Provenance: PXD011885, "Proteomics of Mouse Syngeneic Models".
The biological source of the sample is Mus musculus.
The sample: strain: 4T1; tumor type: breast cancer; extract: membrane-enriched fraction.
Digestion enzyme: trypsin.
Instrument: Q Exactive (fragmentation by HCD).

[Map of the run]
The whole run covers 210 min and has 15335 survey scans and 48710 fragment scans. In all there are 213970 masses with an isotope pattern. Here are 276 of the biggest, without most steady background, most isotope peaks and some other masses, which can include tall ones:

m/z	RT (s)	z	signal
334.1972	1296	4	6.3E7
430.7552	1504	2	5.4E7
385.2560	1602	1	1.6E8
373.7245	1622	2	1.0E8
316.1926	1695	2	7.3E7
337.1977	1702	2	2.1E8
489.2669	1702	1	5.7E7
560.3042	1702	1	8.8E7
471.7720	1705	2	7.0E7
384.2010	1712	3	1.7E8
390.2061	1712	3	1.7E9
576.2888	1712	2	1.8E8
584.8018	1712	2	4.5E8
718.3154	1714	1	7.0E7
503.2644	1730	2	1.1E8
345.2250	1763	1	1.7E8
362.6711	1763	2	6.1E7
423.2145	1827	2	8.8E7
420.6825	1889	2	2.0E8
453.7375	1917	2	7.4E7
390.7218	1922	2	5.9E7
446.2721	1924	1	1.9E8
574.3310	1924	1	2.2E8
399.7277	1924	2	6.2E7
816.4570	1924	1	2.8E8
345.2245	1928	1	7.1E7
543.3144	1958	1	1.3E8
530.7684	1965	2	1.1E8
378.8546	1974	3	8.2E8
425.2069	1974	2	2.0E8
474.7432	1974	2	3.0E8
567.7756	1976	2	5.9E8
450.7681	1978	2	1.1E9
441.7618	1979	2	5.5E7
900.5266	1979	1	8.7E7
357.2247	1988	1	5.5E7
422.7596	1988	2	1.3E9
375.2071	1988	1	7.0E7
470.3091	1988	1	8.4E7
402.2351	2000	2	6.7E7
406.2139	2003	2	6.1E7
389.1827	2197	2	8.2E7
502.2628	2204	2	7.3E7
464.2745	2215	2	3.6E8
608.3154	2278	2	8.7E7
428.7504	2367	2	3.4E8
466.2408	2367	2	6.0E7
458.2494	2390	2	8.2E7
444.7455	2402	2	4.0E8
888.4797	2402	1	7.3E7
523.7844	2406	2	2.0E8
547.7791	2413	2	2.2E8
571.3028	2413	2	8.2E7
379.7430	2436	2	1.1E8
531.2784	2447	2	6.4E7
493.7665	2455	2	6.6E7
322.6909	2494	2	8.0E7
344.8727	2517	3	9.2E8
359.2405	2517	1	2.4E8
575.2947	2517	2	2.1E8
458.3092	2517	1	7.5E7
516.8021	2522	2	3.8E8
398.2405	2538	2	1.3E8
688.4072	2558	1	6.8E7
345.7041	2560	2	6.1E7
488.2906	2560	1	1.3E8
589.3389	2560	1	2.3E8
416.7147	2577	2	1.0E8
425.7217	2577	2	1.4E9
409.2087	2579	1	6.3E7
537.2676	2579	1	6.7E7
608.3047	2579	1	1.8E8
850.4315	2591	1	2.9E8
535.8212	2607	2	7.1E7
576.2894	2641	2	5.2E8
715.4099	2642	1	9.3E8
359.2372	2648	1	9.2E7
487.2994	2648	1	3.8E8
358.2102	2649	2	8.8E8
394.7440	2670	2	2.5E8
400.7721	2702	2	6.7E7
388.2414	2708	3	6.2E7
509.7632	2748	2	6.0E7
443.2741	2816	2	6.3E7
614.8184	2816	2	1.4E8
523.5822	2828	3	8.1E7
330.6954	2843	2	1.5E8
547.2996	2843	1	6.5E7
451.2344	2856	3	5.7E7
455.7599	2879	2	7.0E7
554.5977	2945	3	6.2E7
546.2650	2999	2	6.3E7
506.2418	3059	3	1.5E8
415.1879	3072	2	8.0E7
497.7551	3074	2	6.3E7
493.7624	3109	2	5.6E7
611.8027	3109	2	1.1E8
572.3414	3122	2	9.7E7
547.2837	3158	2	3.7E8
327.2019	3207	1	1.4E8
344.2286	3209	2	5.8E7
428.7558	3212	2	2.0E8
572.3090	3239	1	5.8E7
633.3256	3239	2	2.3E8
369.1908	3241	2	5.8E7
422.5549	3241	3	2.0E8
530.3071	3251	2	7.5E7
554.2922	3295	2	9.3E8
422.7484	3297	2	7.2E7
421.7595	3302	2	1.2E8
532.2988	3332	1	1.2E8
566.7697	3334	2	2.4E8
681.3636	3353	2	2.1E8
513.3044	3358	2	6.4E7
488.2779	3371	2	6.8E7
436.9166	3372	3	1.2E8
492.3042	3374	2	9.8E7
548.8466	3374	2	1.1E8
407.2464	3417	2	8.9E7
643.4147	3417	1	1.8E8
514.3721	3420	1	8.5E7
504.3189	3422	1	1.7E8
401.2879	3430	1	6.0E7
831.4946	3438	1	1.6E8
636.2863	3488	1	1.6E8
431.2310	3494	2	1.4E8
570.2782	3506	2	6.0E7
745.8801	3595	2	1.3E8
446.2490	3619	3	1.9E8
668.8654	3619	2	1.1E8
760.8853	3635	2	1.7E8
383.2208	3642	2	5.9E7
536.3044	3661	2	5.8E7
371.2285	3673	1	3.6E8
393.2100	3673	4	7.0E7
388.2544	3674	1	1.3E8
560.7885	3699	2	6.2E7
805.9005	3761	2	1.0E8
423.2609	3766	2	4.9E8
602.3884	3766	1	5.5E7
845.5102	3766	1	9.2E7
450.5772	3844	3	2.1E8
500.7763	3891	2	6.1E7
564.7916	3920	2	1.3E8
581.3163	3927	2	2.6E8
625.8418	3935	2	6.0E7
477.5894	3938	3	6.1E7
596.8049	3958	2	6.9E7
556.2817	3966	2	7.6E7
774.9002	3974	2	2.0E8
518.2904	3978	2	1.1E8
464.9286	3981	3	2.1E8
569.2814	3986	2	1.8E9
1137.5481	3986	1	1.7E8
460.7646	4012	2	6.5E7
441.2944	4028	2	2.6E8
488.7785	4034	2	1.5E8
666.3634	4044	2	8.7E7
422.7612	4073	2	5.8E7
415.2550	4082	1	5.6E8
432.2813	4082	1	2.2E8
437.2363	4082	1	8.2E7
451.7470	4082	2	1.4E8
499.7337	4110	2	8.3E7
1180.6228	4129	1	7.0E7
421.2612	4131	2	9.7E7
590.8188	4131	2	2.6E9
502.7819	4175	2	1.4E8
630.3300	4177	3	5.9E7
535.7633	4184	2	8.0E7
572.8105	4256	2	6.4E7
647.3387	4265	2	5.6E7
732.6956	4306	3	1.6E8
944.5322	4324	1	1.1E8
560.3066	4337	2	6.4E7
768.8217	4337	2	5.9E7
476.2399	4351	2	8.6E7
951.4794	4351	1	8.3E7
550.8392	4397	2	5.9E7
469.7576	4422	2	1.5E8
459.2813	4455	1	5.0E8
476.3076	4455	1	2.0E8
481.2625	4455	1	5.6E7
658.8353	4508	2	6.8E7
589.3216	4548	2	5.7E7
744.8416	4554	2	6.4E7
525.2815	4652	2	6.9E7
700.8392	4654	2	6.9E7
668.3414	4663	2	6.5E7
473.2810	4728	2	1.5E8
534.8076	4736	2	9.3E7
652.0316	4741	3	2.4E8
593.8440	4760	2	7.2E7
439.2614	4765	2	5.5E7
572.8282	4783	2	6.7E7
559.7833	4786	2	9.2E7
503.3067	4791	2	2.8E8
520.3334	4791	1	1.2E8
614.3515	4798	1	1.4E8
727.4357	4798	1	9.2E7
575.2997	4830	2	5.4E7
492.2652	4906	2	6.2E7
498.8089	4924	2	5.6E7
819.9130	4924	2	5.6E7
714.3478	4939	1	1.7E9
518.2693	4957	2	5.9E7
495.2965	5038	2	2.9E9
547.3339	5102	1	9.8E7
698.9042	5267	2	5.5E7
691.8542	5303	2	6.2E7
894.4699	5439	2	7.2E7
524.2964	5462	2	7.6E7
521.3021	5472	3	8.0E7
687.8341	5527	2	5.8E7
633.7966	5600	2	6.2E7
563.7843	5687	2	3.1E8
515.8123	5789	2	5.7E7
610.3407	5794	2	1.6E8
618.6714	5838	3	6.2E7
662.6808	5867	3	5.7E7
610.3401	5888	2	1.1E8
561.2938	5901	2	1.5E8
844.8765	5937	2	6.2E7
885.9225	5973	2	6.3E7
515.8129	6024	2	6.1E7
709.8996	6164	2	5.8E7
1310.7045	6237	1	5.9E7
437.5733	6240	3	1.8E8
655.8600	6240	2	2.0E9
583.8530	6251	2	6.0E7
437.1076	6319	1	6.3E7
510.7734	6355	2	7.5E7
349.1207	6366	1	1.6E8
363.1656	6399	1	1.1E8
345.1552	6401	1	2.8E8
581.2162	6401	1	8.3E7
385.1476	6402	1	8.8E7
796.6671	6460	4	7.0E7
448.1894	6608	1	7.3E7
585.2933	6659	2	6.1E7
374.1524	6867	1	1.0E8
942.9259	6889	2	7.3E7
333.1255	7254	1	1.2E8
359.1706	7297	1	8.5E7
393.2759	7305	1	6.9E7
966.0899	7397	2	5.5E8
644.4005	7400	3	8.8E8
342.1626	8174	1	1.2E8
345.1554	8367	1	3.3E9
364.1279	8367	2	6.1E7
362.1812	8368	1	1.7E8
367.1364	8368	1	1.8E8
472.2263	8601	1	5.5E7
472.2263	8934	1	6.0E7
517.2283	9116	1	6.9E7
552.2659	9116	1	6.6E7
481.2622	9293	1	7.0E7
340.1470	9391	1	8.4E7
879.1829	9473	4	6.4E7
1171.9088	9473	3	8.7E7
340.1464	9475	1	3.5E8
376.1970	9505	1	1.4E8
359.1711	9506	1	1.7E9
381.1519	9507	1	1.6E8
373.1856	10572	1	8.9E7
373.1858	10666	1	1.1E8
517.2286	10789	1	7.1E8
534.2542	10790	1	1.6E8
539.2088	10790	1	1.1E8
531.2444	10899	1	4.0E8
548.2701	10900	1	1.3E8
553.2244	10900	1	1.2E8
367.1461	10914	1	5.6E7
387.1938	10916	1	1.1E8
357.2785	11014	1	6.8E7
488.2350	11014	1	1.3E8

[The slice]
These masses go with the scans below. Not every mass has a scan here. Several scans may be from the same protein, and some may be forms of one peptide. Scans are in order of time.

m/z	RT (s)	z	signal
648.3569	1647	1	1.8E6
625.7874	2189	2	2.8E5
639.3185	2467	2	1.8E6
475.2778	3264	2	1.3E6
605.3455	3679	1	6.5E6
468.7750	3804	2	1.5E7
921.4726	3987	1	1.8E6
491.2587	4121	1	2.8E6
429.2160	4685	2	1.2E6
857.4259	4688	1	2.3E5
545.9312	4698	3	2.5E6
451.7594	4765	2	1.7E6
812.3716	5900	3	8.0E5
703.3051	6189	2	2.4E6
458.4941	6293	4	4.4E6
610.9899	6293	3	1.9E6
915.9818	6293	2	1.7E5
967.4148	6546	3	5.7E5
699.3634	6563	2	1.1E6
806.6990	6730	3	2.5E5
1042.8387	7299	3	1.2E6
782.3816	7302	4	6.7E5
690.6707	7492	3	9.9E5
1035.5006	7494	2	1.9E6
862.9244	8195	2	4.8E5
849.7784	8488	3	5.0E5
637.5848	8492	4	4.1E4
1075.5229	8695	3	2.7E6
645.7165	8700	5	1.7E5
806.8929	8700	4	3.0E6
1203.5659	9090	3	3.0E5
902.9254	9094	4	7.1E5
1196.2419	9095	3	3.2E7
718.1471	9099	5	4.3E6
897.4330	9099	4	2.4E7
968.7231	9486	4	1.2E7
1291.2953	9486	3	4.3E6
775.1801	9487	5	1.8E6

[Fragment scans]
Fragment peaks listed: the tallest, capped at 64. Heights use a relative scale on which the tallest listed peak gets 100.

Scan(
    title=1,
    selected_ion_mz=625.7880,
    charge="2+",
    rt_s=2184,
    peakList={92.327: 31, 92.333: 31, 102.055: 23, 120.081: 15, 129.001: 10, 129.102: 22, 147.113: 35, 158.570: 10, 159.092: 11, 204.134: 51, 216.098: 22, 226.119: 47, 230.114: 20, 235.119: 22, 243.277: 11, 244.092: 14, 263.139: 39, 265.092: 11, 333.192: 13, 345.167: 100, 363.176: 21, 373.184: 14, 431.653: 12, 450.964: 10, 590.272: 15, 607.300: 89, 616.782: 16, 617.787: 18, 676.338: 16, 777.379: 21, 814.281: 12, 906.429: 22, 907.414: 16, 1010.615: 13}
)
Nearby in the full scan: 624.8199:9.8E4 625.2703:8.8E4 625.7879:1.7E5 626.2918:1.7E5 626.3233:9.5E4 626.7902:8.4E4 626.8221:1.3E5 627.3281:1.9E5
Peak assignments: 147.113: y1 +K, 333.192: y2 +W, 676.338: y5 +TQN, 777.379: y6 +T, 906.429: y7 +E, 216.098: b2 +QS, 129.102: y1-H2O, 616.782: p-H2O++, 102.055: immonium E, 159.092: immonium W
Leading candidate: QSEETTQNWK
Probability correct: 99%
Protein: Shugoshin 1 (Sgo1, Q9CXH7)

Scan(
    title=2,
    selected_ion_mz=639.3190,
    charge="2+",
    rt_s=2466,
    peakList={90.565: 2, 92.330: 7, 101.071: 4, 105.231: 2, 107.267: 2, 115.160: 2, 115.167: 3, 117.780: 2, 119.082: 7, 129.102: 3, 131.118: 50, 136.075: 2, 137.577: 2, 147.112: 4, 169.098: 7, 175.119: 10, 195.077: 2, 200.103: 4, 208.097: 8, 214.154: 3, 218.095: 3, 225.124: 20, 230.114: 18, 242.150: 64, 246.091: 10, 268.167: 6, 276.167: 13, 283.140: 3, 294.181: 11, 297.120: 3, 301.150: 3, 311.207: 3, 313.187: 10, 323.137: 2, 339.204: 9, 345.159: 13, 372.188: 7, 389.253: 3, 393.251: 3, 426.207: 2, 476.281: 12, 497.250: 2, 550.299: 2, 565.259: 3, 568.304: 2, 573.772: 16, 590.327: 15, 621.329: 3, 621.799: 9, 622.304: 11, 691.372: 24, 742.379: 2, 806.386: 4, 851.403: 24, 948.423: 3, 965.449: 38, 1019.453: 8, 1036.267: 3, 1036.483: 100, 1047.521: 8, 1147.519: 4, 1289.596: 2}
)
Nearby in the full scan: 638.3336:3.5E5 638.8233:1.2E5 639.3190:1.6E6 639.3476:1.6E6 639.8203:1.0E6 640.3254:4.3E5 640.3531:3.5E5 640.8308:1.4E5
Peak assignments: 175.119: y1 +R, 276.167: y2 +T, 389.253: y3 +I, 476.281: y4 +S, 590.327: y5 +N, 691.372: y6 +T, 851.403: y7 +C(cam), 426.207: y7++, 965.449: y8 +N, 1036.483: y9 +A, 242.150: b2 +LQ, 313.187: b3 +A, 948.423: y8-NH3, 1019.453: y9-NH3, 1147.519: y10-NH3, 573.772: y10-H2O++, 225.124: b2-NH3, 214.154: a2, 200.103: internal QA, 101.071: immonium Q
Leading candidate: LQANC(cam)TNSITR
Probability correct: 99%
Protein: Transmembrane protein 120A (Tmem120a, Q8C1E7)

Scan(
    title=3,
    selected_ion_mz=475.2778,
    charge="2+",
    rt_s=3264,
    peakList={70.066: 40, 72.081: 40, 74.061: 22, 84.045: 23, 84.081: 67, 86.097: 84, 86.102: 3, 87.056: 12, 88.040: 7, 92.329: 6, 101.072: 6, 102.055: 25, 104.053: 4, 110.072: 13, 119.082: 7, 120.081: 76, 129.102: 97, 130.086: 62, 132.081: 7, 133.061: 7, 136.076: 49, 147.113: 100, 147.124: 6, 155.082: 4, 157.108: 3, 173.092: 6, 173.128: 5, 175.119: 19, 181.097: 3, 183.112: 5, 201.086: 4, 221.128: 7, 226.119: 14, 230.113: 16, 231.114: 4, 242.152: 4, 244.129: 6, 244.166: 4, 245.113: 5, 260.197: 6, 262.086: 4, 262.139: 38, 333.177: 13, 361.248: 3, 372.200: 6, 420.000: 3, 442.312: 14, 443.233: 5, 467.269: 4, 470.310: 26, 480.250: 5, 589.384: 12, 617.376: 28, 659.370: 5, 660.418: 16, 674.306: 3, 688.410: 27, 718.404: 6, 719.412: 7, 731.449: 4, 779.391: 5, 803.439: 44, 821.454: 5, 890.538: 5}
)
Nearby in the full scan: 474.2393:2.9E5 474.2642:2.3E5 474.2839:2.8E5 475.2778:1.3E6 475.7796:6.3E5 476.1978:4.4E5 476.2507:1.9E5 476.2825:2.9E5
Peak assignments: 147.113: y1 +K, 262.139: y2 +D, 333.177: y3 +A, 480.250: y4 +F, 470.310: b4, 617.376: b5 +F, 688.410: b6 +A, 803.439: b7 +D, 129.102: y1-H2O, 130.086: y1-NH3, 244.129: y2-H2O, 245.113: y2-NH3, 442.312: a4, 589.384: a5, 660.418: a6, 84.081: immonium K-NH3, 86.097: immonium L/I, 88.040: immonium D, 120.081: immonium F
Leading candidate: RLSIFADK
Probability correct: 99%
Protein: Small ribosomal subunit protein mS31 (Mrps31, Q61733)

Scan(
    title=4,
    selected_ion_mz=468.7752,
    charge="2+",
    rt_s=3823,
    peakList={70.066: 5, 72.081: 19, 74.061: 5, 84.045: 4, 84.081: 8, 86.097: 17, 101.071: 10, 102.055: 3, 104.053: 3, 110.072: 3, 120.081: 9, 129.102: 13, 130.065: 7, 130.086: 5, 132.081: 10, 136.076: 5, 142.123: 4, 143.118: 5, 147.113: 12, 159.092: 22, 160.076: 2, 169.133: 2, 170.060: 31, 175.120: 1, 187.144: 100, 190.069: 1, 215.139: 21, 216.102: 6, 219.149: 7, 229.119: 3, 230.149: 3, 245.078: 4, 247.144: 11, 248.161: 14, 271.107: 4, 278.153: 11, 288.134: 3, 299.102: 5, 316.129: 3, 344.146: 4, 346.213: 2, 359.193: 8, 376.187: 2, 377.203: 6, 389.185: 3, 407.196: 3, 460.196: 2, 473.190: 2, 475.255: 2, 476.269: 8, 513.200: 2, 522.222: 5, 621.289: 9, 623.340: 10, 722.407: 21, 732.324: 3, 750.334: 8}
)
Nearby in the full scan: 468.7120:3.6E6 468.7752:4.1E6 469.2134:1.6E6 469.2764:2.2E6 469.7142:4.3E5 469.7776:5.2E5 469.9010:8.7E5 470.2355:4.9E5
Peak assignments: 147.113: y1 +K, 248.161: y2 +T, 377.203: y3 +E, 476.269: y4 +V, 623.340: y5 +F, 722.407: y6 +V, 215.139: b2 +TI, 129.102: y1-H2O, 130.086: y1-NH3, 230.149: y2-H2O, 359.193: y3-H2O, 74.061: a1, 187.144: a2, 219.149: internal VF-CO, 229.119: internal VE, 247.144: internal VF, 346.213: internal VFV, 376.187: internal FVE, 475.255: internal VFVE, 72.081: immonium V, 84.045: immonium E-H2O, 84.081: immonium K-NH3, 86.097: immonium L/I, 102.055: immonium E, 120.081: immonium F
Leading candidate: TIVFVETK
Probability correct: 50%
Other contenders: TLVFVETK [50%]
Protein: Probable ATP-dependent RNA helicase DDX5 (Ddx5, Q61656) (or a close relative)
Likely interfering peptide: WEVDEMK [z=2] - 278.153: y2, 316.129: b2, 407.196: y3, 522.222: y4, 621.289: y5, 750.334: y6

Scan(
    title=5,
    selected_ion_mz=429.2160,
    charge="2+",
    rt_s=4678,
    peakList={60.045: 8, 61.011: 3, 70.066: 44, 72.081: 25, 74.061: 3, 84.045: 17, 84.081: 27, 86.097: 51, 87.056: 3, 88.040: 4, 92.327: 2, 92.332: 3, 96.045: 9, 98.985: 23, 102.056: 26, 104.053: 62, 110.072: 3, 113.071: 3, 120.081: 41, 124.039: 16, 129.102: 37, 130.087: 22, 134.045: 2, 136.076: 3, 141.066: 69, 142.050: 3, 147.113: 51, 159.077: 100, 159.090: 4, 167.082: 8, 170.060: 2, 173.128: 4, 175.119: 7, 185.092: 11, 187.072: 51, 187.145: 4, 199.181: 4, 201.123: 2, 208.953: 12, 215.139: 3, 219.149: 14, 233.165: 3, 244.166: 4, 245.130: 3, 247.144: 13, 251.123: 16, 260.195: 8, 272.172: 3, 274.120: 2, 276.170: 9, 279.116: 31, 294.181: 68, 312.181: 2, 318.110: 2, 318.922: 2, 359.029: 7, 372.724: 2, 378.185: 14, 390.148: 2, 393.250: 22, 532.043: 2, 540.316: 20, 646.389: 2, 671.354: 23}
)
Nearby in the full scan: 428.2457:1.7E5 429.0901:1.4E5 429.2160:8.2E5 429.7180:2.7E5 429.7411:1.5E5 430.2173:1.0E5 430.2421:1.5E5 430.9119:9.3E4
Peak assignments: 147.113: y1 +K, 294.181: y2 +F, 393.250: y3 +V, 540.316: y4 +F, 671.354: y5 +M, 187.072: b2 +GE, 318.110: b3 +M, 129.102: y1-H2O, 130.087: y1-NH3, 276.170: y2-H2O, 159.077: a2, 219.149: internal FV-CO, 247.144: internal FV, 251.123: internal MF-CO, 279.116: internal MF, 378.185: internal MFV, 72.081: immonium V, 84.045: immonium E-H2O, 84.081: immonium K-NH3, 102.056: immonium E, 104.053: immonium M, 120.081: immonium F
Leading candidate: GEMFVFK
Probability correct: 99%
Protein: Matrix metalloproteinase-14 (Mmp14, P53690) (or a close relative)

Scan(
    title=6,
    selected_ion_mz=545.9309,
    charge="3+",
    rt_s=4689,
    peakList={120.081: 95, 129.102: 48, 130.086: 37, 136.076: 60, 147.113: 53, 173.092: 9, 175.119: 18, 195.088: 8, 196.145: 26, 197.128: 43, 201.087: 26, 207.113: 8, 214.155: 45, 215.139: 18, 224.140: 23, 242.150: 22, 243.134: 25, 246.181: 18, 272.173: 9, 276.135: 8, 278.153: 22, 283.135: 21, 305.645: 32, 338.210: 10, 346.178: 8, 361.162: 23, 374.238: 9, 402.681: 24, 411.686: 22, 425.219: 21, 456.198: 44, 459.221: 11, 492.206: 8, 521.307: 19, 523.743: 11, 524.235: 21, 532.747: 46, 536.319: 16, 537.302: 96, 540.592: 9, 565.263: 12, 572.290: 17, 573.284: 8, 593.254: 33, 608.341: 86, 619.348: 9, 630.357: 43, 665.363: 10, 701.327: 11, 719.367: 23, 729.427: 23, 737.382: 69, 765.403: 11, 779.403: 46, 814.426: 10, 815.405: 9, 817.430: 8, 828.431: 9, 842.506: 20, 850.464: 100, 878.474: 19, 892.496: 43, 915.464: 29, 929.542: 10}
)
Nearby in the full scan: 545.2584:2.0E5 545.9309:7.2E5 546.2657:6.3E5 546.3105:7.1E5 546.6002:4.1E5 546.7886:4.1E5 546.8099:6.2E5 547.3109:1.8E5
Peak assignments: 147.113: y1 +K, 278.153: y2 +M, 425.219: y3 +F, 572.290: y4 +F, 701.327: y5 +E, 915.464: y7 +TL, 195.088: b2 +HG, 456.198: b4 +FN, 593.254: b5 +H, 361.162: b6++ +Q, 411.686: b7++ +T, 532.747: b9++ +LE, 129.102: y1-H2O, 130.086: y1-NH3, 402.681: b7-H2O++, 459.221: b8-H2O++, 523.743: b9-H2O++, 524.235: b9-NH3++, 565.263: a5, 120.081: immonium F
Leading candidate: HGFNHQTLEFFMK
Probability correct: 99%
Protein: CAAX prenyl protease 1 homolog (Zmpste24, Q80W54)

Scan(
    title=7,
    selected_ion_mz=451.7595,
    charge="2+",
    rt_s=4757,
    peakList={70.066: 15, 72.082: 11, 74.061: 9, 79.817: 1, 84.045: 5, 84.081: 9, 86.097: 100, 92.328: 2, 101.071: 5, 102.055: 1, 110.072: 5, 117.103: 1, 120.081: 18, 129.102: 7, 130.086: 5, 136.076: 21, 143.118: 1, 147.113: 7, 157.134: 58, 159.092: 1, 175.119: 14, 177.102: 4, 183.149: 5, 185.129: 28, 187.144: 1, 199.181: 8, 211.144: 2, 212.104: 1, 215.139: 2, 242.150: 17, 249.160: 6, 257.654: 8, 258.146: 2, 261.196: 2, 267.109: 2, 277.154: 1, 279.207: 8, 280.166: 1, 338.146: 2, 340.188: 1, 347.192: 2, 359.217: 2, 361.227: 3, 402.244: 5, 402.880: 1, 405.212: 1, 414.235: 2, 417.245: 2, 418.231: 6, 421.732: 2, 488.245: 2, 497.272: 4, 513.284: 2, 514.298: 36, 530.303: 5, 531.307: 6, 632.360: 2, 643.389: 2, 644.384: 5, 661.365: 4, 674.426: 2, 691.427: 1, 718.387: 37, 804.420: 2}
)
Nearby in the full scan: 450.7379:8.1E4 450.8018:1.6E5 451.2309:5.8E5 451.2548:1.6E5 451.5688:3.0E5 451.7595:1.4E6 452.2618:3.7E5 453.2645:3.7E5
Peak assignments: 175.119: y1 +R, 417.245: y3 +LE, 514.298: y4 +P, 257.654: y4++, 661.365: y5 +F, 718.387: y6 +G, 185.129: b2 +AL, 242.150: b3 +G, 497.272: y4-NH3, 157.134: a2, 183.149: internal PL-CO, 211.144: internal PL, 340.188: internal PLE, 70.066: immonium P, 84.045: immonium E-H2O, 86.097: immonium L/I, 102.055: immonium E, 120.081: immonium F
Leading candidate: ALGFPLER
Probability correct: 45%

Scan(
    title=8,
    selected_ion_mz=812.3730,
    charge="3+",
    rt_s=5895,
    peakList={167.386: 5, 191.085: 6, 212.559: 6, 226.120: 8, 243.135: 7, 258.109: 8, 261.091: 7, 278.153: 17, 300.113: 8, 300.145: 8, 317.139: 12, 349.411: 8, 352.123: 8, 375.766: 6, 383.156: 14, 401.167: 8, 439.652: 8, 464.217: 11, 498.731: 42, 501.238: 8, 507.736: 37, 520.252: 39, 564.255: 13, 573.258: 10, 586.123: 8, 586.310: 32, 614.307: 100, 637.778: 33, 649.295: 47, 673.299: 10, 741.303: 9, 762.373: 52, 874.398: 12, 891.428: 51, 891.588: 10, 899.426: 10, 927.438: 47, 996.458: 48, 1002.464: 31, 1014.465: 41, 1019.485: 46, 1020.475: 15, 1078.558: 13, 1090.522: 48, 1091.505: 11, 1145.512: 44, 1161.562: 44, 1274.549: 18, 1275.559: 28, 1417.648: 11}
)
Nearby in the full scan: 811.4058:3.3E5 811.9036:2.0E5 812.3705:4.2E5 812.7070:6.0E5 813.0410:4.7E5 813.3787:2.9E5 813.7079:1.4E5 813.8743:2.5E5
Peak assignments: 278.153: y2 +MK, 520.252: y4 +NQ, 649.295: y5 +E, 762.373: y6 +L, 891.428: y7 +E, 1019.485: y8 +Q, 1090.522: y9 +A, 1161.562: y10 +A, 317.139: b2 +C(cam)R, 614.307: b5 +PSL, 927.438: b8 +PSE, 464.217: b8++, 1014.465: b9 +S, 507.736: b9++, 1145.512: b10 +M, 573.258: b10++, 1274.549: b11 +E, 637.778: b11++, 673.299: b12++ +A, 874.398: y7-NH3, 1002.464: y8-NH3, 501.238: y8-H2O++, 300.113: b2-NH3, 996.458: b9-H2O, 498.731: b9-H2O++, 564.255: b10-H2O++, 586.310: a5, 243.135: internal EL, 258.109: internal QE, 261.091: internal ME, 401.167: internal PSES, 1275.559: b11 13C
Leading candidate: C(cam)RPSLPSESMEAAQELENQMK
Probability correct: 99%
Protein: Transmembrane protein 120A (Tmem120a, Q8C1E7)

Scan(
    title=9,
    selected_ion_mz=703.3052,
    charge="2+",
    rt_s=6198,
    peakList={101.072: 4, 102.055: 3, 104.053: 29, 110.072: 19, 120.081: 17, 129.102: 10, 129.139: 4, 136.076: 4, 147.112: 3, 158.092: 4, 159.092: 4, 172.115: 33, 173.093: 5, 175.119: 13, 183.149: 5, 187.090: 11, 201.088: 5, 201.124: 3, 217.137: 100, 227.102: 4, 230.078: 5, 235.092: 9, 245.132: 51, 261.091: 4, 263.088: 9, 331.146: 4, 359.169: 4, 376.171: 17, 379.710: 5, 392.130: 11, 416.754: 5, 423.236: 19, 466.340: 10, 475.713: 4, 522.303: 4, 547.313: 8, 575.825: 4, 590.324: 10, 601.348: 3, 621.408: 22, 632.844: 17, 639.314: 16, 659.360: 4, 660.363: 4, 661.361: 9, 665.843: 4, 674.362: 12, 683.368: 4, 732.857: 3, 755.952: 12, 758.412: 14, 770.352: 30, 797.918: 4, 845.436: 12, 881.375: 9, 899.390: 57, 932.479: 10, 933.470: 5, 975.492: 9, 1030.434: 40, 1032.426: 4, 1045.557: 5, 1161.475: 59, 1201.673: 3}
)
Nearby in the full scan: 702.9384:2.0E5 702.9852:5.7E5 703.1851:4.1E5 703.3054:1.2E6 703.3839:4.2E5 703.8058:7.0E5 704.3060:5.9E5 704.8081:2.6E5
Peak assignments: 175.119: y1 +R, 331.146: y5++, 1032.426: y8 +DQQ, 1161.475: y9 +E, 245.132: b2 +LM, 158.092: y1-NH3, 217.137: a2, 101.072: immonium Q, 102.055: immonium E, 104.053: immonium M, 110.072: immonium H
Leading candidate: LMEDQQHM(ox)AMR
Probability correct: 65%
Other contenders: LMEDQQHMAM(ox)R [20%]
Protein: MHC class II regulatory factor RFX1 (Rfx1, P48377)

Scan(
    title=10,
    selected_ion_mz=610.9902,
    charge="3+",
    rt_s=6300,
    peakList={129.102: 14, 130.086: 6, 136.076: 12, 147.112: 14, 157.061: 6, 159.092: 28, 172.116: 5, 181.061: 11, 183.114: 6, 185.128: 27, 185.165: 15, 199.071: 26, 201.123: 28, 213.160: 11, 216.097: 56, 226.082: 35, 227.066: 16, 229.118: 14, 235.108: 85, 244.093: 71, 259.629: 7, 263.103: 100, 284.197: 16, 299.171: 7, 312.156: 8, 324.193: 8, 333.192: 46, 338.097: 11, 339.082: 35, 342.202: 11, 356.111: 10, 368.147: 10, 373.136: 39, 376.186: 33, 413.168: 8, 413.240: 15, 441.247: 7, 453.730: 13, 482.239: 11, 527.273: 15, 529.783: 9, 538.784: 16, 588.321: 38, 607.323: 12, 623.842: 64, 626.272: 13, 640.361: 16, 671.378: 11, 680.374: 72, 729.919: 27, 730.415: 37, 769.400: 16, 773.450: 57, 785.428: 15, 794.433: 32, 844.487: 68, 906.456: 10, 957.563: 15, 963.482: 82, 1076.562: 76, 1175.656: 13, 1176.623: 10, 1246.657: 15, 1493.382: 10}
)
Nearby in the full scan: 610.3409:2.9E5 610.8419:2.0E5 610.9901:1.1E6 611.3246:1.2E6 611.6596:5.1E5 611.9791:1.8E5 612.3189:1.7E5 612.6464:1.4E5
Peak assignments: 147.112: y1 +K, 333.192: y2 +W, 527.273: y4 +GH, 640.361: y5 +L, 769.400: y6 +E, 906.456: y7 +H, 453.730: y7++, 963.482: y8 +G, 482.239: y8++, 1076.562: y9 +L, 538.784: y9++, 588.321: y10++ +V, 1246.657: y11 +A, 623.842: y11++, 680.374: y12++ +L, 729.919: y13++ +V, 794.433: y14++ +E, 244.093: b2 +NE, 373.136: b3 +E, 129.102: y1-H2O, 130.086: y1-NH3, 529.783: y9-H2O++, 671.378: y12-H2O++, 785.428: y14-H2O++, 226.082: b2-H2O, 227.066: b2-NH3, 356.111: b3-NH3, 216.097: a2, 185.128: internal LA, 185.165: internal VL-CO, 201.123: internal EV-CO, 213.160: internal VL, 229.118: internal EV, 284.197: internal VLA, 324.193: internal EVL-H2O, 342.202: internal EVL, 413.240: internal EVLA, 159.092: immonium W, 730.415: y13++ 13C
Leading candidate: NEEVLAVLGHELGHWK
Probability correct: 99%
Protein: CAAX prenyl protease 1 homolog (Zmpste24, Q80W54)

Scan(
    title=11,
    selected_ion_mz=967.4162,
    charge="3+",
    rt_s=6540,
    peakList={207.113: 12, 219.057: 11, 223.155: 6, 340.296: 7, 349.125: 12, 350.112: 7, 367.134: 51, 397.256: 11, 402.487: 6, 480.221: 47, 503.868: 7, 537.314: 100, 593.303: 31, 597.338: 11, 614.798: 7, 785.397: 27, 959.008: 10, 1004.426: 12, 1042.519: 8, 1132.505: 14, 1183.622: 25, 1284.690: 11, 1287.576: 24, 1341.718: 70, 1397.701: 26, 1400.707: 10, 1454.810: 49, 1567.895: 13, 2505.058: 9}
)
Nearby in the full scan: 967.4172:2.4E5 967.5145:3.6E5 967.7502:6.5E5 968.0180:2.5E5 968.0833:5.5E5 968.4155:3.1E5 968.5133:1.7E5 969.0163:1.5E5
Peak assignments: 397.256: y3 +HLK, 597.338: y5 +AE, 785.397: y7 +GM, 1042.519: y9 +EQ, 1287.576: y11 +NM, 1132.505: y21++
Leading candidate: ASFSEDGSLMDGGMDLNMEQGMAEHLK
Probability correct: 60%
Protein: Transmembrane protein 208 (Tmem208, Q9CR96), if the peptide is right
Likely interfering peptide: DNHLLGTFDLTGIPPAPR [z=2] - 367.134: b3, 480.221: b4, 537.314: y5, 593.303: b5, 1284.690: y12, 1341.718: y13, 1397.701: b13, 1454.810: y14, 1567.895: y15

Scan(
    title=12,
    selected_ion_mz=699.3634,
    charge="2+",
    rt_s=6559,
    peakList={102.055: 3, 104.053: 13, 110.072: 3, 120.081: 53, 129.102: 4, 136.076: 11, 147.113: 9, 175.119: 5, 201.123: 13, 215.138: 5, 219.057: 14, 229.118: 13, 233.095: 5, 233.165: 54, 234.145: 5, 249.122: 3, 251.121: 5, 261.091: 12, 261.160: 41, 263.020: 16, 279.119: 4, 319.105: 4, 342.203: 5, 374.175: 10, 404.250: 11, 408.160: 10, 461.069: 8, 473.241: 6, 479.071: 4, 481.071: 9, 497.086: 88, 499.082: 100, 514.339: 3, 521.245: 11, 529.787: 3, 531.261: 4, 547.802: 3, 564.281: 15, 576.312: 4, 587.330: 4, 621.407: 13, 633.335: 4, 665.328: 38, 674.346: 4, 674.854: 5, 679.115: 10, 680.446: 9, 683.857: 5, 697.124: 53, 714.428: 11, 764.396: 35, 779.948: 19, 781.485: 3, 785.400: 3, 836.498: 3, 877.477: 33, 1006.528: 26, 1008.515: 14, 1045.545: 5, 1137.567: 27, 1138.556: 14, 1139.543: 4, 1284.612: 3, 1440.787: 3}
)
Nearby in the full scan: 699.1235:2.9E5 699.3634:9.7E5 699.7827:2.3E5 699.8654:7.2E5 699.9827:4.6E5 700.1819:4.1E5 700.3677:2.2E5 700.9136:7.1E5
Peak assignments: 147.113: y1 +K, 234.145: y2 +S, 404.250: y4 +GL, 564.281: y5 +C(cam), 665.328: y6 +T, 764.396: y7 +V, 877.477: y8 +L, 1006.528: y9 +E, 1137.567: y10 +M, 261.160: b2 +LF, 521.245: b4 +ME, 129.102: y1-H2O, 233.165: a2, 319.105: internal TC(cam)G, 342.203: internal ELV, 374.175: internal MEL, 408.160: internal FME, 473.241: internal MELV, 102.055: immonium E, 104.053: immonium M, 120.081: immonium F
Leading candidate: LFMELVTC(cam)GLSK
Probability correct: 99%
Protein: Small ribosomal subunit protein mS31 (Mrps31, Q61733)

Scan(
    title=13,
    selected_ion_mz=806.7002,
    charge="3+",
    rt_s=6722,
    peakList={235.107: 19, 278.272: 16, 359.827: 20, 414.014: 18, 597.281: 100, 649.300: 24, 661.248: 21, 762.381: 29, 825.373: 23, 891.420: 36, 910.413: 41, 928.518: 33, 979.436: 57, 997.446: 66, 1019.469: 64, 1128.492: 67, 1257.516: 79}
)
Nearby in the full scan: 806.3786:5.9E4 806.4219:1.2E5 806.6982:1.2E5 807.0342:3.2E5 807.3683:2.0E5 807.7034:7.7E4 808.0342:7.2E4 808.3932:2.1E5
Peak assignments: 649.300: y5, 762.381: y6 +L, 891.420: y7 +E, 1019.469: y8 +Q, 597.281: b5, 910.413: b8 +PSE, 997.446: b9 +S, 1128.492: b10 +M, 1257.516: b11 +E, 979.436: b9-H2O, 661.248: internal PSESME
Leading candidate: C(pyrocam)RPSLPSESMEAAQELENQMK
Probability correct: 35%
Protein: Transmembrane protein 120A (Tmem120a, Q8C1E7), if the peptide is right

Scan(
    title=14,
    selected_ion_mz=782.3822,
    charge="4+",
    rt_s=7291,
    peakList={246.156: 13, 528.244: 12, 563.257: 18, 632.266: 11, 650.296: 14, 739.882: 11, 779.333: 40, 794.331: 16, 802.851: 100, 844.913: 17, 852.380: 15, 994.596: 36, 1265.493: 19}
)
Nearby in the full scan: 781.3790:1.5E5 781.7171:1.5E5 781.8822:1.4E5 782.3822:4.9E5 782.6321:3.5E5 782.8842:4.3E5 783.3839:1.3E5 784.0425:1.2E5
Peak assignments: 246.156: y2 +AR, 563.257: y5 +GME, 650.296: y6 +S, 779.333: y7 +E, 1265.493: y11, 802.851: y14++ +PNK, 852.380: y15++ +V, 794.331: y14-NH3++
Leading candidate: IVLFDTLLEEYSVPNKDNQEESGMEAR
Probability correct: 90%
Protein: CAAX prenyl protease 1 homolog (Zmpste24, Q80W54)

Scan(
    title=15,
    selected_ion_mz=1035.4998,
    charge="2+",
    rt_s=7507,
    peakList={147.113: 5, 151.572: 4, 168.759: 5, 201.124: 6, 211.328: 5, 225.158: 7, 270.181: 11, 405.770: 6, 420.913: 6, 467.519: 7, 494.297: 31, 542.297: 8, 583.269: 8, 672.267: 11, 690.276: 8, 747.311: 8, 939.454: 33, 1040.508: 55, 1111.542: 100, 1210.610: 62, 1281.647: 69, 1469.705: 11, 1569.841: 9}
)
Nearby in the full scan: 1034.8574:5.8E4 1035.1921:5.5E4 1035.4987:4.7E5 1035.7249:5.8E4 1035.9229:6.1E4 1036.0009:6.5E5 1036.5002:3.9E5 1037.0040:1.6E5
Peak assignments: 147.113: y1 +K, 494.297: y4 +SFL, 939.454: y8, 1040.508: y9 +T, 1111.542: y10 +A, 1210.610: y11 +V, 1281.647: y12 +A, 1469.705: y14 +GM, 270.181: b3 +LGV, 583.269: b6-H2O, 201.124: internal VT
Leading candidate: LGVTDDGMAVATGSWDSFLK
Probability correct: 90%
Protein: Guanine nucleotide-binding protein G(I)/G(S)/G(T) subunit beta-2 (Gnb2, P62880) (or a close relative)

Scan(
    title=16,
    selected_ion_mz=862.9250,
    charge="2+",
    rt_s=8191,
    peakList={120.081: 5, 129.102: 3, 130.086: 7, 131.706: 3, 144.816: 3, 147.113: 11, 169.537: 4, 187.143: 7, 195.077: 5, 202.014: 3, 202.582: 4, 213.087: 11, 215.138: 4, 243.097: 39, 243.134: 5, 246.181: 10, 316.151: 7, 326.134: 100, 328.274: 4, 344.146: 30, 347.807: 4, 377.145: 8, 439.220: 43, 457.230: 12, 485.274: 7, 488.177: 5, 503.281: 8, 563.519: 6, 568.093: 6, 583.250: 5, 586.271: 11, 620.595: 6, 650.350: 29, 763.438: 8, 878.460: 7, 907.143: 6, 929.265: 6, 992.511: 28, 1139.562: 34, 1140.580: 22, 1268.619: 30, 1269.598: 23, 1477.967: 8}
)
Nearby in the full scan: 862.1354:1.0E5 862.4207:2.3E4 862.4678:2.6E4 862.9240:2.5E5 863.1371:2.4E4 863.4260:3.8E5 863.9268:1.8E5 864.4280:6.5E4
Peak assignments: 147.113: y1 +K, 246.181: y2 +V, 503.281: y4 +QE, 650.350: y5 +F, 763.438: y6 +I, 878.460: y7 +D, 992.511: y8 +N, 1139.562: y9 +F, 1268.619: y10 +E, 243.097: b2 +(ac)-AE, 344.146: b3 +T, 457.230: b4 +L, 586.271: b5 +E, 129.102: y1-H2O, 130.086: y1-NH3, 485.274: y4-H2O, 326.134: b3-H2O, 439.220: b4-H2O, 316.151: a3, 187.143: internal TL-CO, 215.138: internal TL, 243.134: internal LE, 377.145: internal FND, 120.081: immonium F
Leading candidate: (ac)-AETLEFNDIFQEVK
Probability correct: 99%
Protein: FACT complex subunit SSRP1 (Ssrp1, Q08943)

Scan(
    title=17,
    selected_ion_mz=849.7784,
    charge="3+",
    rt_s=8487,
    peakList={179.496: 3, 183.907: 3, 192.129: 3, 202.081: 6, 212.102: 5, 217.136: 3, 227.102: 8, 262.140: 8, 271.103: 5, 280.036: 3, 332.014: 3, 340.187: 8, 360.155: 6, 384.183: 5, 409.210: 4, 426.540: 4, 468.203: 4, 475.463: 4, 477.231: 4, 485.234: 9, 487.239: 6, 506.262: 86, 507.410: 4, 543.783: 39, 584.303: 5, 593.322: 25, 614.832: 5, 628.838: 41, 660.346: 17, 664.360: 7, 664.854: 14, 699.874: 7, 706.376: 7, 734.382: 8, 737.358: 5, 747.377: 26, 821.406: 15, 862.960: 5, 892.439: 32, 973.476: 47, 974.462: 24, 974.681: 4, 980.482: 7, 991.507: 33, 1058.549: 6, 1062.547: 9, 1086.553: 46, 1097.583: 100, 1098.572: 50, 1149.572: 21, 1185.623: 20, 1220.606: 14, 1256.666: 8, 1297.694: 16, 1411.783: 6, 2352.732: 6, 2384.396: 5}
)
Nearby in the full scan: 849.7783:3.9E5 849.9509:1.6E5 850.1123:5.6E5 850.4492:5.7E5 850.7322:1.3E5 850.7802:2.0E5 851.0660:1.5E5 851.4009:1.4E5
Peak assignments: 262.140: y2 +DK, 409.210: y3 +F, 506.262: y4 +P, 706.376: y6 +SL, 821.406: y7 +D, 892.439: y8 +A, 991.507: y9 +V, 1062.547: y10 +A, 1149.572: y11 +S, 1220.606: y12 +A, 660.346: b5, 747.377: b6 +S, 973.476: b8 +PE, 487.239: b8++, 1086.553: b9 +L, 543.783: b9++, 1185.623: b10 +V, 593.322: b10++, 1256.666: b11 +A, 628.838: b11++, 664.360: b12++ +A, 699.874: b13++ +A, 584.303: b10-H2O++, 734.382: b14-H2O++, 227.102: internal PE, 340.187: internal PEL, 360.155: internal PFD, 477.231: internal EFLS
Leading candidate: RNEFLSPELVAAASAVADSLPFDK
Probability correct: 99%
Protein: Small ribosomal subunit protein mS31 (Mrps31, Q61733)

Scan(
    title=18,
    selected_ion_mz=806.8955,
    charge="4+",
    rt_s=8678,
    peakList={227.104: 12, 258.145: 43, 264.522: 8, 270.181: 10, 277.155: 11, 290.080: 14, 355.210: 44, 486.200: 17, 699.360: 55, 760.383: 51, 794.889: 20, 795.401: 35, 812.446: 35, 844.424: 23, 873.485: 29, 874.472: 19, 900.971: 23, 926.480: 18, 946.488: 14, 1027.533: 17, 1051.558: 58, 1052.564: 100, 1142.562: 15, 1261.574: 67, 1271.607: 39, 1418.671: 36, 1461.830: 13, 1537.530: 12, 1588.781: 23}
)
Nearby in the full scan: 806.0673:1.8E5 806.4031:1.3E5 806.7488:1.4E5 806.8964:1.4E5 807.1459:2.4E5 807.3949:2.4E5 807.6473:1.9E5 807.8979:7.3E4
Peak assignments: 355.210: y3 +HAK, 699.360: y6 +C(cam)AI, 812.446: y7 +L, 926.480: y8 +N, 1027.533: y9 +T, 1142.562: y10 +D, 1271.607: y11 +E, 1418.671: y12 +F, 1588.781: y14 +GL, 794.889: y14++, 844.424: y15++ +V, 900.971: y16++ +L, 258.145: b3 +SAV, 270.181: internal LVG, 277.155: internal YL, 290.080: internal C(cam)E
Leading candidate: SAVMALQEAC(cam)EAYLVGLFEDTNLC(cam)AIHAK
Probability correct: 90%
Protein: Histone H3.1 (H3c1, P68433)

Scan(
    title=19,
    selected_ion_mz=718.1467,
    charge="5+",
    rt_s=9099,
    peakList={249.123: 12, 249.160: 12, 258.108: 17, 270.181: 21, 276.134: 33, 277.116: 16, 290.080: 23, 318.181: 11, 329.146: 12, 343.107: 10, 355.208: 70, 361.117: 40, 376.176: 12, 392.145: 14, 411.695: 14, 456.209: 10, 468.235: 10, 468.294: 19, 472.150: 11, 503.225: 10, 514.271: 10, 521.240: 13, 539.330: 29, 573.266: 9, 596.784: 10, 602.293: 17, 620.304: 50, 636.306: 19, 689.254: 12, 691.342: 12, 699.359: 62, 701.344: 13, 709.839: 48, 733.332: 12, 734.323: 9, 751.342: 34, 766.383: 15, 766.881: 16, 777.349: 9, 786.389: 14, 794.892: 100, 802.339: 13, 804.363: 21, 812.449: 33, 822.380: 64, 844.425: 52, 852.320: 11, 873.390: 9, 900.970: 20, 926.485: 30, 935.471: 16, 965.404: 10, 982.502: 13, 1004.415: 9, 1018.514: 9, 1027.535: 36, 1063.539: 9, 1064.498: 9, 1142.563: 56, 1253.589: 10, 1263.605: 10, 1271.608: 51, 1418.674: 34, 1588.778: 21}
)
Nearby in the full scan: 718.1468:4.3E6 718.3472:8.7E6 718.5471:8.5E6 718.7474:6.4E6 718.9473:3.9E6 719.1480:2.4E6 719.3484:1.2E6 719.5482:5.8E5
Relative to scan 18, the neutral mass is about 362.14 Da heavier. Recurring here: that scan's y9, y10, y11, y12, y14, y14++, y15++ and y16++. Moved by the same mass: that scan's b3 to 620.304 (b6 here).
Peak assignments: 355.208: y3 +HAK, 468.294: y4 +I, 539.330: y5 +A, 699.359: y6 +C(cam), 812.449: y7 +L, 926.485: y8 +N, 1027.535: y9 +T, 514.271: y9++, 1142.563: y10 +D, 1271.608: y11 +E, 636.306: y11++, 1418.674: y12 +F, 709.839: y12++, 766.383: y13++ +L, 1588.778: y14 +G, 794.892: y14++, 844.425: y15++ +V, 900.970: y16++ +L, 982.502: y17++ +Y, 276.134: b2 +FQ, 521.240: b5 +SSA, 620.304: b6 +V, 751.342: b7 +M, 822.380: b8 +A, 935.471: b9 +L, 1263.605: b12 +QEA, 1253.589: y11-H2O, 503.225: b5-H2O, 602.293: b6-H2O, 733.332: b7-H2O, 734.323: b7-NH3, 804.363: b8-H2O, 249.123: internal FE-CO, 258.108: internal QE, 270.181: internal LVG, 277.116: internal FE, 290.080: internal C(cam)E, 318.181: internal GLF, 329.146: internal QEA, 343.107: internal EAC(cam)-H2O, 361.117: internal EAC(cam), 392.145: internal FED, 766.881: y13++ 13C
Leading candidate: FQSSAVMALQEAC(cam)EAYLVGLFEDTNLC(cam)AIHAK
Probability correct: 99%
Protein: Histone H3.1 (H3c1, P68433)

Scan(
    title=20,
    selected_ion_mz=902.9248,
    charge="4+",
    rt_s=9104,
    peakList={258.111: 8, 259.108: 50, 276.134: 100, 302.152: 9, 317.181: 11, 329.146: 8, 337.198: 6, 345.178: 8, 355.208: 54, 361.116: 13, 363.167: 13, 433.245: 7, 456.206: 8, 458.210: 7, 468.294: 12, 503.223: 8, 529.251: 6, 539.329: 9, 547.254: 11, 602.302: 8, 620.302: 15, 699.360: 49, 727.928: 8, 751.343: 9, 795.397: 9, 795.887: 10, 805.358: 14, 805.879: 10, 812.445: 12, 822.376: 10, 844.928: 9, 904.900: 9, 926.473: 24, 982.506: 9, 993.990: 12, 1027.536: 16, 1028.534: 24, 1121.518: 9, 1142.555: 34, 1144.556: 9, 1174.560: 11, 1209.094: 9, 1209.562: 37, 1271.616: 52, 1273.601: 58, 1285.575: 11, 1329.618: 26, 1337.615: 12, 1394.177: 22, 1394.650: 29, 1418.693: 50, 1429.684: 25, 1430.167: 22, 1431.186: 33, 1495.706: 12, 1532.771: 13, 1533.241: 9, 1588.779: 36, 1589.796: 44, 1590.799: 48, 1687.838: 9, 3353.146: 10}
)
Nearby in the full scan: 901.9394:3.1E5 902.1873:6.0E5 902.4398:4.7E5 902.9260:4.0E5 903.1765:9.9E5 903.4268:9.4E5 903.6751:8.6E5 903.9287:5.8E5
Relative to scan 19, the neutral mass is about 21.97 Da heavier. The peaks in common include scan 19's y7, y8, y9, y10, y11, y12, y14 and y17++. Shifted by that mass: scan 19's b12 to 1285.575.
Peak assignments: 355.208: y3 +HAK, 468.294: y4 +I, 539.329: y5 +A, 699.360: y6 +C(cam), 812.445: y7 +L, 926.473: y8 +N, 1027.536: y9 +T, 1142.555: y10 +D, 1271.616: y11 +E, 1418.693: y12 +F, 1588.779: y14 +GL, 1687.838: y15 +V, 982.506: y17++ +YL, 1273.601: y22++, 1337.615: y23++ +Q, 1394.177: y24++ +L, 1429.684: y25++ +A, 276.134: b2 +FQ, 363.167: b3 +S, 620.302: b6 +SAV, 751.343: b7 +M, 822.376: b8 +A, 1285.575: b12, 337.198: y3-H2O, 259.108: b2-NH3, 503.223: b5-H2O, 602.302: b6-H2O, 805.358: b8-NH3, 302.152: internal AVM, 345.178: internal SSAV, 361.116: internal AC(cam)E, 433.245: internal YLVG, 1589.796: y14 13C, 1590.799: y14 13C2
Leading candidate: FQSSAVMALQEAC(cam)EAYLVGLFEDTNLC(cam)AIHAK plus a sodium ion in place of a proton (+21.982 Da), site not determined
Probability correct: 90%
Protein: Histone H3.1 (H3c1, P68433)

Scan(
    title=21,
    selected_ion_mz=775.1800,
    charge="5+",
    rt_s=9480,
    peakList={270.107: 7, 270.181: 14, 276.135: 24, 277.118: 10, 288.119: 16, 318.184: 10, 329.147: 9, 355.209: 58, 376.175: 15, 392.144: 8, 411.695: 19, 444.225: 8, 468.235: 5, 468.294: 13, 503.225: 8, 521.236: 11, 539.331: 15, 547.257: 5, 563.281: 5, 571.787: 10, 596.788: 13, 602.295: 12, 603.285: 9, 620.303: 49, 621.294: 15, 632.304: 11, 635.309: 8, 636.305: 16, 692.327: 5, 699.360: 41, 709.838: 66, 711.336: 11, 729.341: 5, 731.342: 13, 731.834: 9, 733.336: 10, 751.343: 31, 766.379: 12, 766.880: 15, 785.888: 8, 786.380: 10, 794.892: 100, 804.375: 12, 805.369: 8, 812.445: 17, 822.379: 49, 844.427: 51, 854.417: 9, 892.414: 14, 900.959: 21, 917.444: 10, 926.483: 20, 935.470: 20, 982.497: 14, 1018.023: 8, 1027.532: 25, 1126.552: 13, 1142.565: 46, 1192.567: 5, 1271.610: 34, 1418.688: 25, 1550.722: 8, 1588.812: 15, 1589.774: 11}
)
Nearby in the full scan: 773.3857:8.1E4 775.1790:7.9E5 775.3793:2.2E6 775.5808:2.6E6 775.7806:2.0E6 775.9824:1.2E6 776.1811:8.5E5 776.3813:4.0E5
Relative to scan 19, this peptide measures about 285.17 Da heavier. Shared peaks include that scan's y11++, y12, y12++, y13++, y14++, y15++, y16++ and y17++.
Peak assignments: 355.209: y3 +HAK, 468.294: y4 +I, 539.331: y5 +A, 699.360: y6 +C(cam), 812.445: y7 +L, 926.483: y8 +N, 1027.532: y9 +T, 1142.565: y10 +D, 571.787: y10++, 1271.610: y11 +E, 636.305: y11++, 1418.688: y12 +F, 709.838: y12++, 766.379: y13++ +L, 794.892: y14++ +G, 844.427: y15++ +V, 563.281: y15+++, 900.959: y16++ +L, 982.497: y17++ +Y, 1018.023: y18++ +A, 785.888: y14-H2O++, 786.380: y14-NH3++, 270.181: internal LVG, 276.135: internal FQ, 277.118: internal FE, 318.184: internal GLF, 329.147: internal QEA, 392.144: internal FED, 766.880: y13++ 13C
Leading candidate: LRFQSSAVM(ox)ALQEAC(cam)EAYLVGLFEDTNLC(cam)AIHAK
Probability correct: 90%
Protein: Histone H3.1 (H3c1, P68433)

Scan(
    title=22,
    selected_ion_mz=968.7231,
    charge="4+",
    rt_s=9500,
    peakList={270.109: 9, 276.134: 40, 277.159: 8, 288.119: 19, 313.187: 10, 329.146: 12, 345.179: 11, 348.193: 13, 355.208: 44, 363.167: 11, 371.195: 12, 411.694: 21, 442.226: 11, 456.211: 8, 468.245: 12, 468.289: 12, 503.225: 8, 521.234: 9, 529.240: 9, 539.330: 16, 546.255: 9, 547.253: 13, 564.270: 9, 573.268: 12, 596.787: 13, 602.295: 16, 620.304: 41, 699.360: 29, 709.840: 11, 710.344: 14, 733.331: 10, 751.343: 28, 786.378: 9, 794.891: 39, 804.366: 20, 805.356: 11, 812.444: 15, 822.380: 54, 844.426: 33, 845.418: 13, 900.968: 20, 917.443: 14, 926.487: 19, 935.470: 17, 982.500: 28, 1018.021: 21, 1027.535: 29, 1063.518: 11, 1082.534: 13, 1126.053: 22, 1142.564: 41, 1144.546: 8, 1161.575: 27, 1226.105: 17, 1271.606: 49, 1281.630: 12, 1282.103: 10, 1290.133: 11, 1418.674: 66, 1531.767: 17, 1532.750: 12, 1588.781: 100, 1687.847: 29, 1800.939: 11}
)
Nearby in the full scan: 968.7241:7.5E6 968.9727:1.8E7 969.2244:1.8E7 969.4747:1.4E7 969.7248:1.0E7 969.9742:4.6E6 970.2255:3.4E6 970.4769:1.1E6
The same neutral mass as scan 21, at another charge and at about the same time. Recurring here: that scan's y11, y12, y12++, y14++, y15++, y16++, y17++ and y18++.
Peak assignments: 355.208: y3 +HAK, 468.289: y4 +I, 539.330: y5 +A, 699.360: y6 +C(cam), 812.444: y7 +L, 926.487: y8 +N, 1027.535: y9 +T, 1142.564: y10 +D, 1271.606: y11 +E, 1418.674: y12 +F, 709.840: y12++, 1531.767: y13 +L, 1588.781: y14 +G, 794.891: y14++, 1687.847: y15 +V, 844.426: y15++, 1800.939: y16 +L, 900.968: y16++, 982.500: y17++ +Y, 1018.021: y18++ +A, 1082.534: y19++ +E, 786.378: y14-NH3++, 276.134: internal FQ, 313.187: internal ALQ, 329.146: internal QEA, 345.179: internal SSAV, 348.193: internal AYL, 363.167: internal FQS, 371.195: internal LQE, 442.226: internal ALQE, 710.344: y12++ 13C
Leading candidate: LRFQSSAVM(ox)ALQEAC(cam)EAYLVGLFEDTNLC(cam)AIHAK
Probability correct: 99%
Protein: Histone H3.1 (H3c1, P68433)

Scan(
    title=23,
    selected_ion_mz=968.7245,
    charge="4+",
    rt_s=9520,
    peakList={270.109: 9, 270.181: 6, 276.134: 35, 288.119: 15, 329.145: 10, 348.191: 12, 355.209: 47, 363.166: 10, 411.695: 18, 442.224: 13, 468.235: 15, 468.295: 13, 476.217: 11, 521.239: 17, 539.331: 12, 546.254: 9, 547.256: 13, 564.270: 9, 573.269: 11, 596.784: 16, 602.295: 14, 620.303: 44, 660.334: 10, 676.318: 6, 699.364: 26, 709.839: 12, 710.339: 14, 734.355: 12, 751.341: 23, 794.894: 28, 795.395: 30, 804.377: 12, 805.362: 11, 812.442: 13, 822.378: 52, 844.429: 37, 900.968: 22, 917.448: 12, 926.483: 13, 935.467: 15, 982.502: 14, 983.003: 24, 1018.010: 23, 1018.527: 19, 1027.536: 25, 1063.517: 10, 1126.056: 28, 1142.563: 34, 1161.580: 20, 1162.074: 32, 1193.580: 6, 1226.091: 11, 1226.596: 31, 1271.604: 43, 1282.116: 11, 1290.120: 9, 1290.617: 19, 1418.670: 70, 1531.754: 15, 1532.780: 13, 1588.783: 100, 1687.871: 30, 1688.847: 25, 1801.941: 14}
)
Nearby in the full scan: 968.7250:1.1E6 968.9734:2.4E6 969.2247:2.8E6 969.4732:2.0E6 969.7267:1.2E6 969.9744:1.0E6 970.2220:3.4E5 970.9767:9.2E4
Same neutral mass as scan 21, in a different charge state. Recurring here: that scan's y11, y12, y12++, y14++, y15++, y16++, y17++ and y18++.
Peak assignments: 355.209: y3 +HAK, 468.295: y4 +I, 539.331: y5 +A, 699.364: y6 +C(cam), 812.442: y7 +L, 926.483: y8 +N, 1027.536: y9 +T, 1142.563: y10 +D, 1271.604: y11 +E, 1418.670: y12 +F, 709.839: y12++, 1531.754: y13 +L, 1588.783: y14 +G, 794.894: y14++, 1687.871: y15 +V, 844.429: y15++, 900.968: y16++ +L, 982.502: y17++ +Y, 1018.010: y18++ +A, 1018.527: b9-H2O, 1162.074: b21-H2O++, 270.181: internal LVG, 276.134: internal FQ, 329.145: internal QEA, 348.191: internal AYL, 363.166: internal FQS, 710.339: y12++ 13C, 795.395: y14++ 13C, 983.003: y17++ 13C
Leading candidate: LRFQSSAVM(ox)ALQEAC(cam)EAYLVGLFEDTNLC(cam)AIHAK
Probability correct: 90%
Protein: Histone H3.1 (H3c1, P68433)

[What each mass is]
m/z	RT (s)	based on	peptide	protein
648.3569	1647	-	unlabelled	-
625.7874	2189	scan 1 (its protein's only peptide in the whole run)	QSEETTQNWK	Sgo1 (rests on one peptide)
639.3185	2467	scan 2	LQANC(cam)TNSITR	Tmem120a
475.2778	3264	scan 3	RLSIFADK	Mrps31
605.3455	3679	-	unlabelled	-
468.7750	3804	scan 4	TIVFVETK (I or L uncertain)	Ddx5 (or a close relative)
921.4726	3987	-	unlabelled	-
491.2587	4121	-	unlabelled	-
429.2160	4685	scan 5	GEMFVFK	Mmp14 (or a close relative)
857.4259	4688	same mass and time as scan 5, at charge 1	GEMFVFK	Mmp14 (or a close relative)
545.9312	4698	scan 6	HGFNHQTLEFFMK	Zmpste24
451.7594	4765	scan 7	ALGFPLER (only a guess)	-
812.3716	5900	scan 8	C(cam)RPSLPSESMEAAQELENQMK	Tmem120a
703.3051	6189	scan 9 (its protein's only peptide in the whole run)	LMEDQQHM(ox)AMR (site uncertain)	Rfx1 (rests on one peptide)
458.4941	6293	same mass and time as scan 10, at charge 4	NEEVLAVLGHELGHWK	Zmpste24
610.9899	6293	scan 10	NEEVLAVLGHELGHWK	Zmpste24
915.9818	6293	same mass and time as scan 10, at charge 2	NEEVLAVLGHELGHWK	Zmpste24
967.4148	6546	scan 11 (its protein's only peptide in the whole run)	ASFSEDGSLMDGGMDLNMEQGMAEHLK (uncertain)	Tmem208, if the peptide is right (rests on one peptide)
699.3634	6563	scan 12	LFMELVTC(cam)GLSK	Mrps31
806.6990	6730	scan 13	C(pyrocam)RPSLPSESMEAAQELENQMK (only a guess)	Tmem120a, if the peptide is right
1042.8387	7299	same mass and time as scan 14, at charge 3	IVLFDTLLEEYSVPNKDNQEESGMEAR	Zmpste24
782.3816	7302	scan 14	IVLFDTLLEEYSVPNKDNQEESGMEAR	Zmpste24
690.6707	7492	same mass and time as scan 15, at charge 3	LGVTDDGMAVATGSWDSFLK	Gnb2 (or a close relative)
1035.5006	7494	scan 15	LGVTDDGMAVATGSWDSFLK	Gnb2 (or a close relative)
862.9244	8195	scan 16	(ac)-AETLEFNDIFQEVK	Ssrp1
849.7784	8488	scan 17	RNEFLSPELVAAASAVADSLPFDK	Mrps31
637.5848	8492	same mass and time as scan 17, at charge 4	RNEFLSPELVAAASAVADSLPFDK	Mrps31
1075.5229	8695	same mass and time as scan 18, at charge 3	SAVMALQEAC(cam)EAYLVGLFEDTNLC(cam)AIHAK	H3c1
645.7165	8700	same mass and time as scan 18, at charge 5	SAVMALQEAC(cam)EAYLVGLFEDTNLC(cam)AIHAK	H3c1
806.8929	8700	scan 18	SAVMALQEAC(cam)EAYLVGLFEDTNLC(cam)AIHAK	H3c1
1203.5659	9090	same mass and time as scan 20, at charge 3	FQSSAVMALQEAC(cam)EAYLVGLFEDTNLC(cam)AIHAK + a sodium ion in place of a proton (+21.982 Da) (site open)	H3c1
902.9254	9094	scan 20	FQSSAVMALQEAC(cam)EAYLVGLFEDTNLC(cam)AIHAK plus a sodium ion in place of a proton (+21.982 Da), site not determined	H3c1
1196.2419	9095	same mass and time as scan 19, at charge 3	FQSSAVMALQEAC(cam)EAYLVGLFEDTNLC(cam)AIHAK	H3c1
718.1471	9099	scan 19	FQSSAVMALQEAC(cam)EAYLVGLFEDTNLC(cam)AIHAK	H3c1
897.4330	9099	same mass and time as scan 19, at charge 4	FQSSAVMALQEAC(cam)EAYLVGLFEDTNLC(cam)AIHAK	H3c1
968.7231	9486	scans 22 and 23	LRFQSSAVM(ox)ALQEAC(cam)EAYLVGLFEDTNLC(cam)AIHAK	H3c1
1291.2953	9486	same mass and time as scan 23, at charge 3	LRFQSSAVM(ox)ALQEAC(cam)EAYLVGLFEDTNLC(cam)AIHAK	H3c1
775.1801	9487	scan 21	LRFQSSAVM(ox)ALQEAC(cam)EAYLVGLFEDTNLC(cam)AIHAK	H3c1

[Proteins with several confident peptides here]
- Scans 2 and 8: 2 peptides of Transmembrane protein 120A (Tmem120a, Q8C1E7). These scans cover residues 43-53 and 68-88 of its 343 residues. Scan 13 may belong here too.
- Scans 3, 12 and 17: 3 peptides of Small ribosomal subunit protein mS31 (Mrps31, Q61733). These scans cover residues 136-159, 244-251 and 338-349 of its 384 residues.
- Scans 6, 10 and 14: 3 peptides of CAAX prenyl protease 1 homolog (Zmpste24, Q80W54). These scans cover residues 153-165, 277-303 and 326-341 of its 475 residues.
- Scans 18, 19, 20, 21, 22 and 23: 3 peptides of Histone H3.1 (H3c1, P68433). These scans cover residues 83-116 of its 136 residues.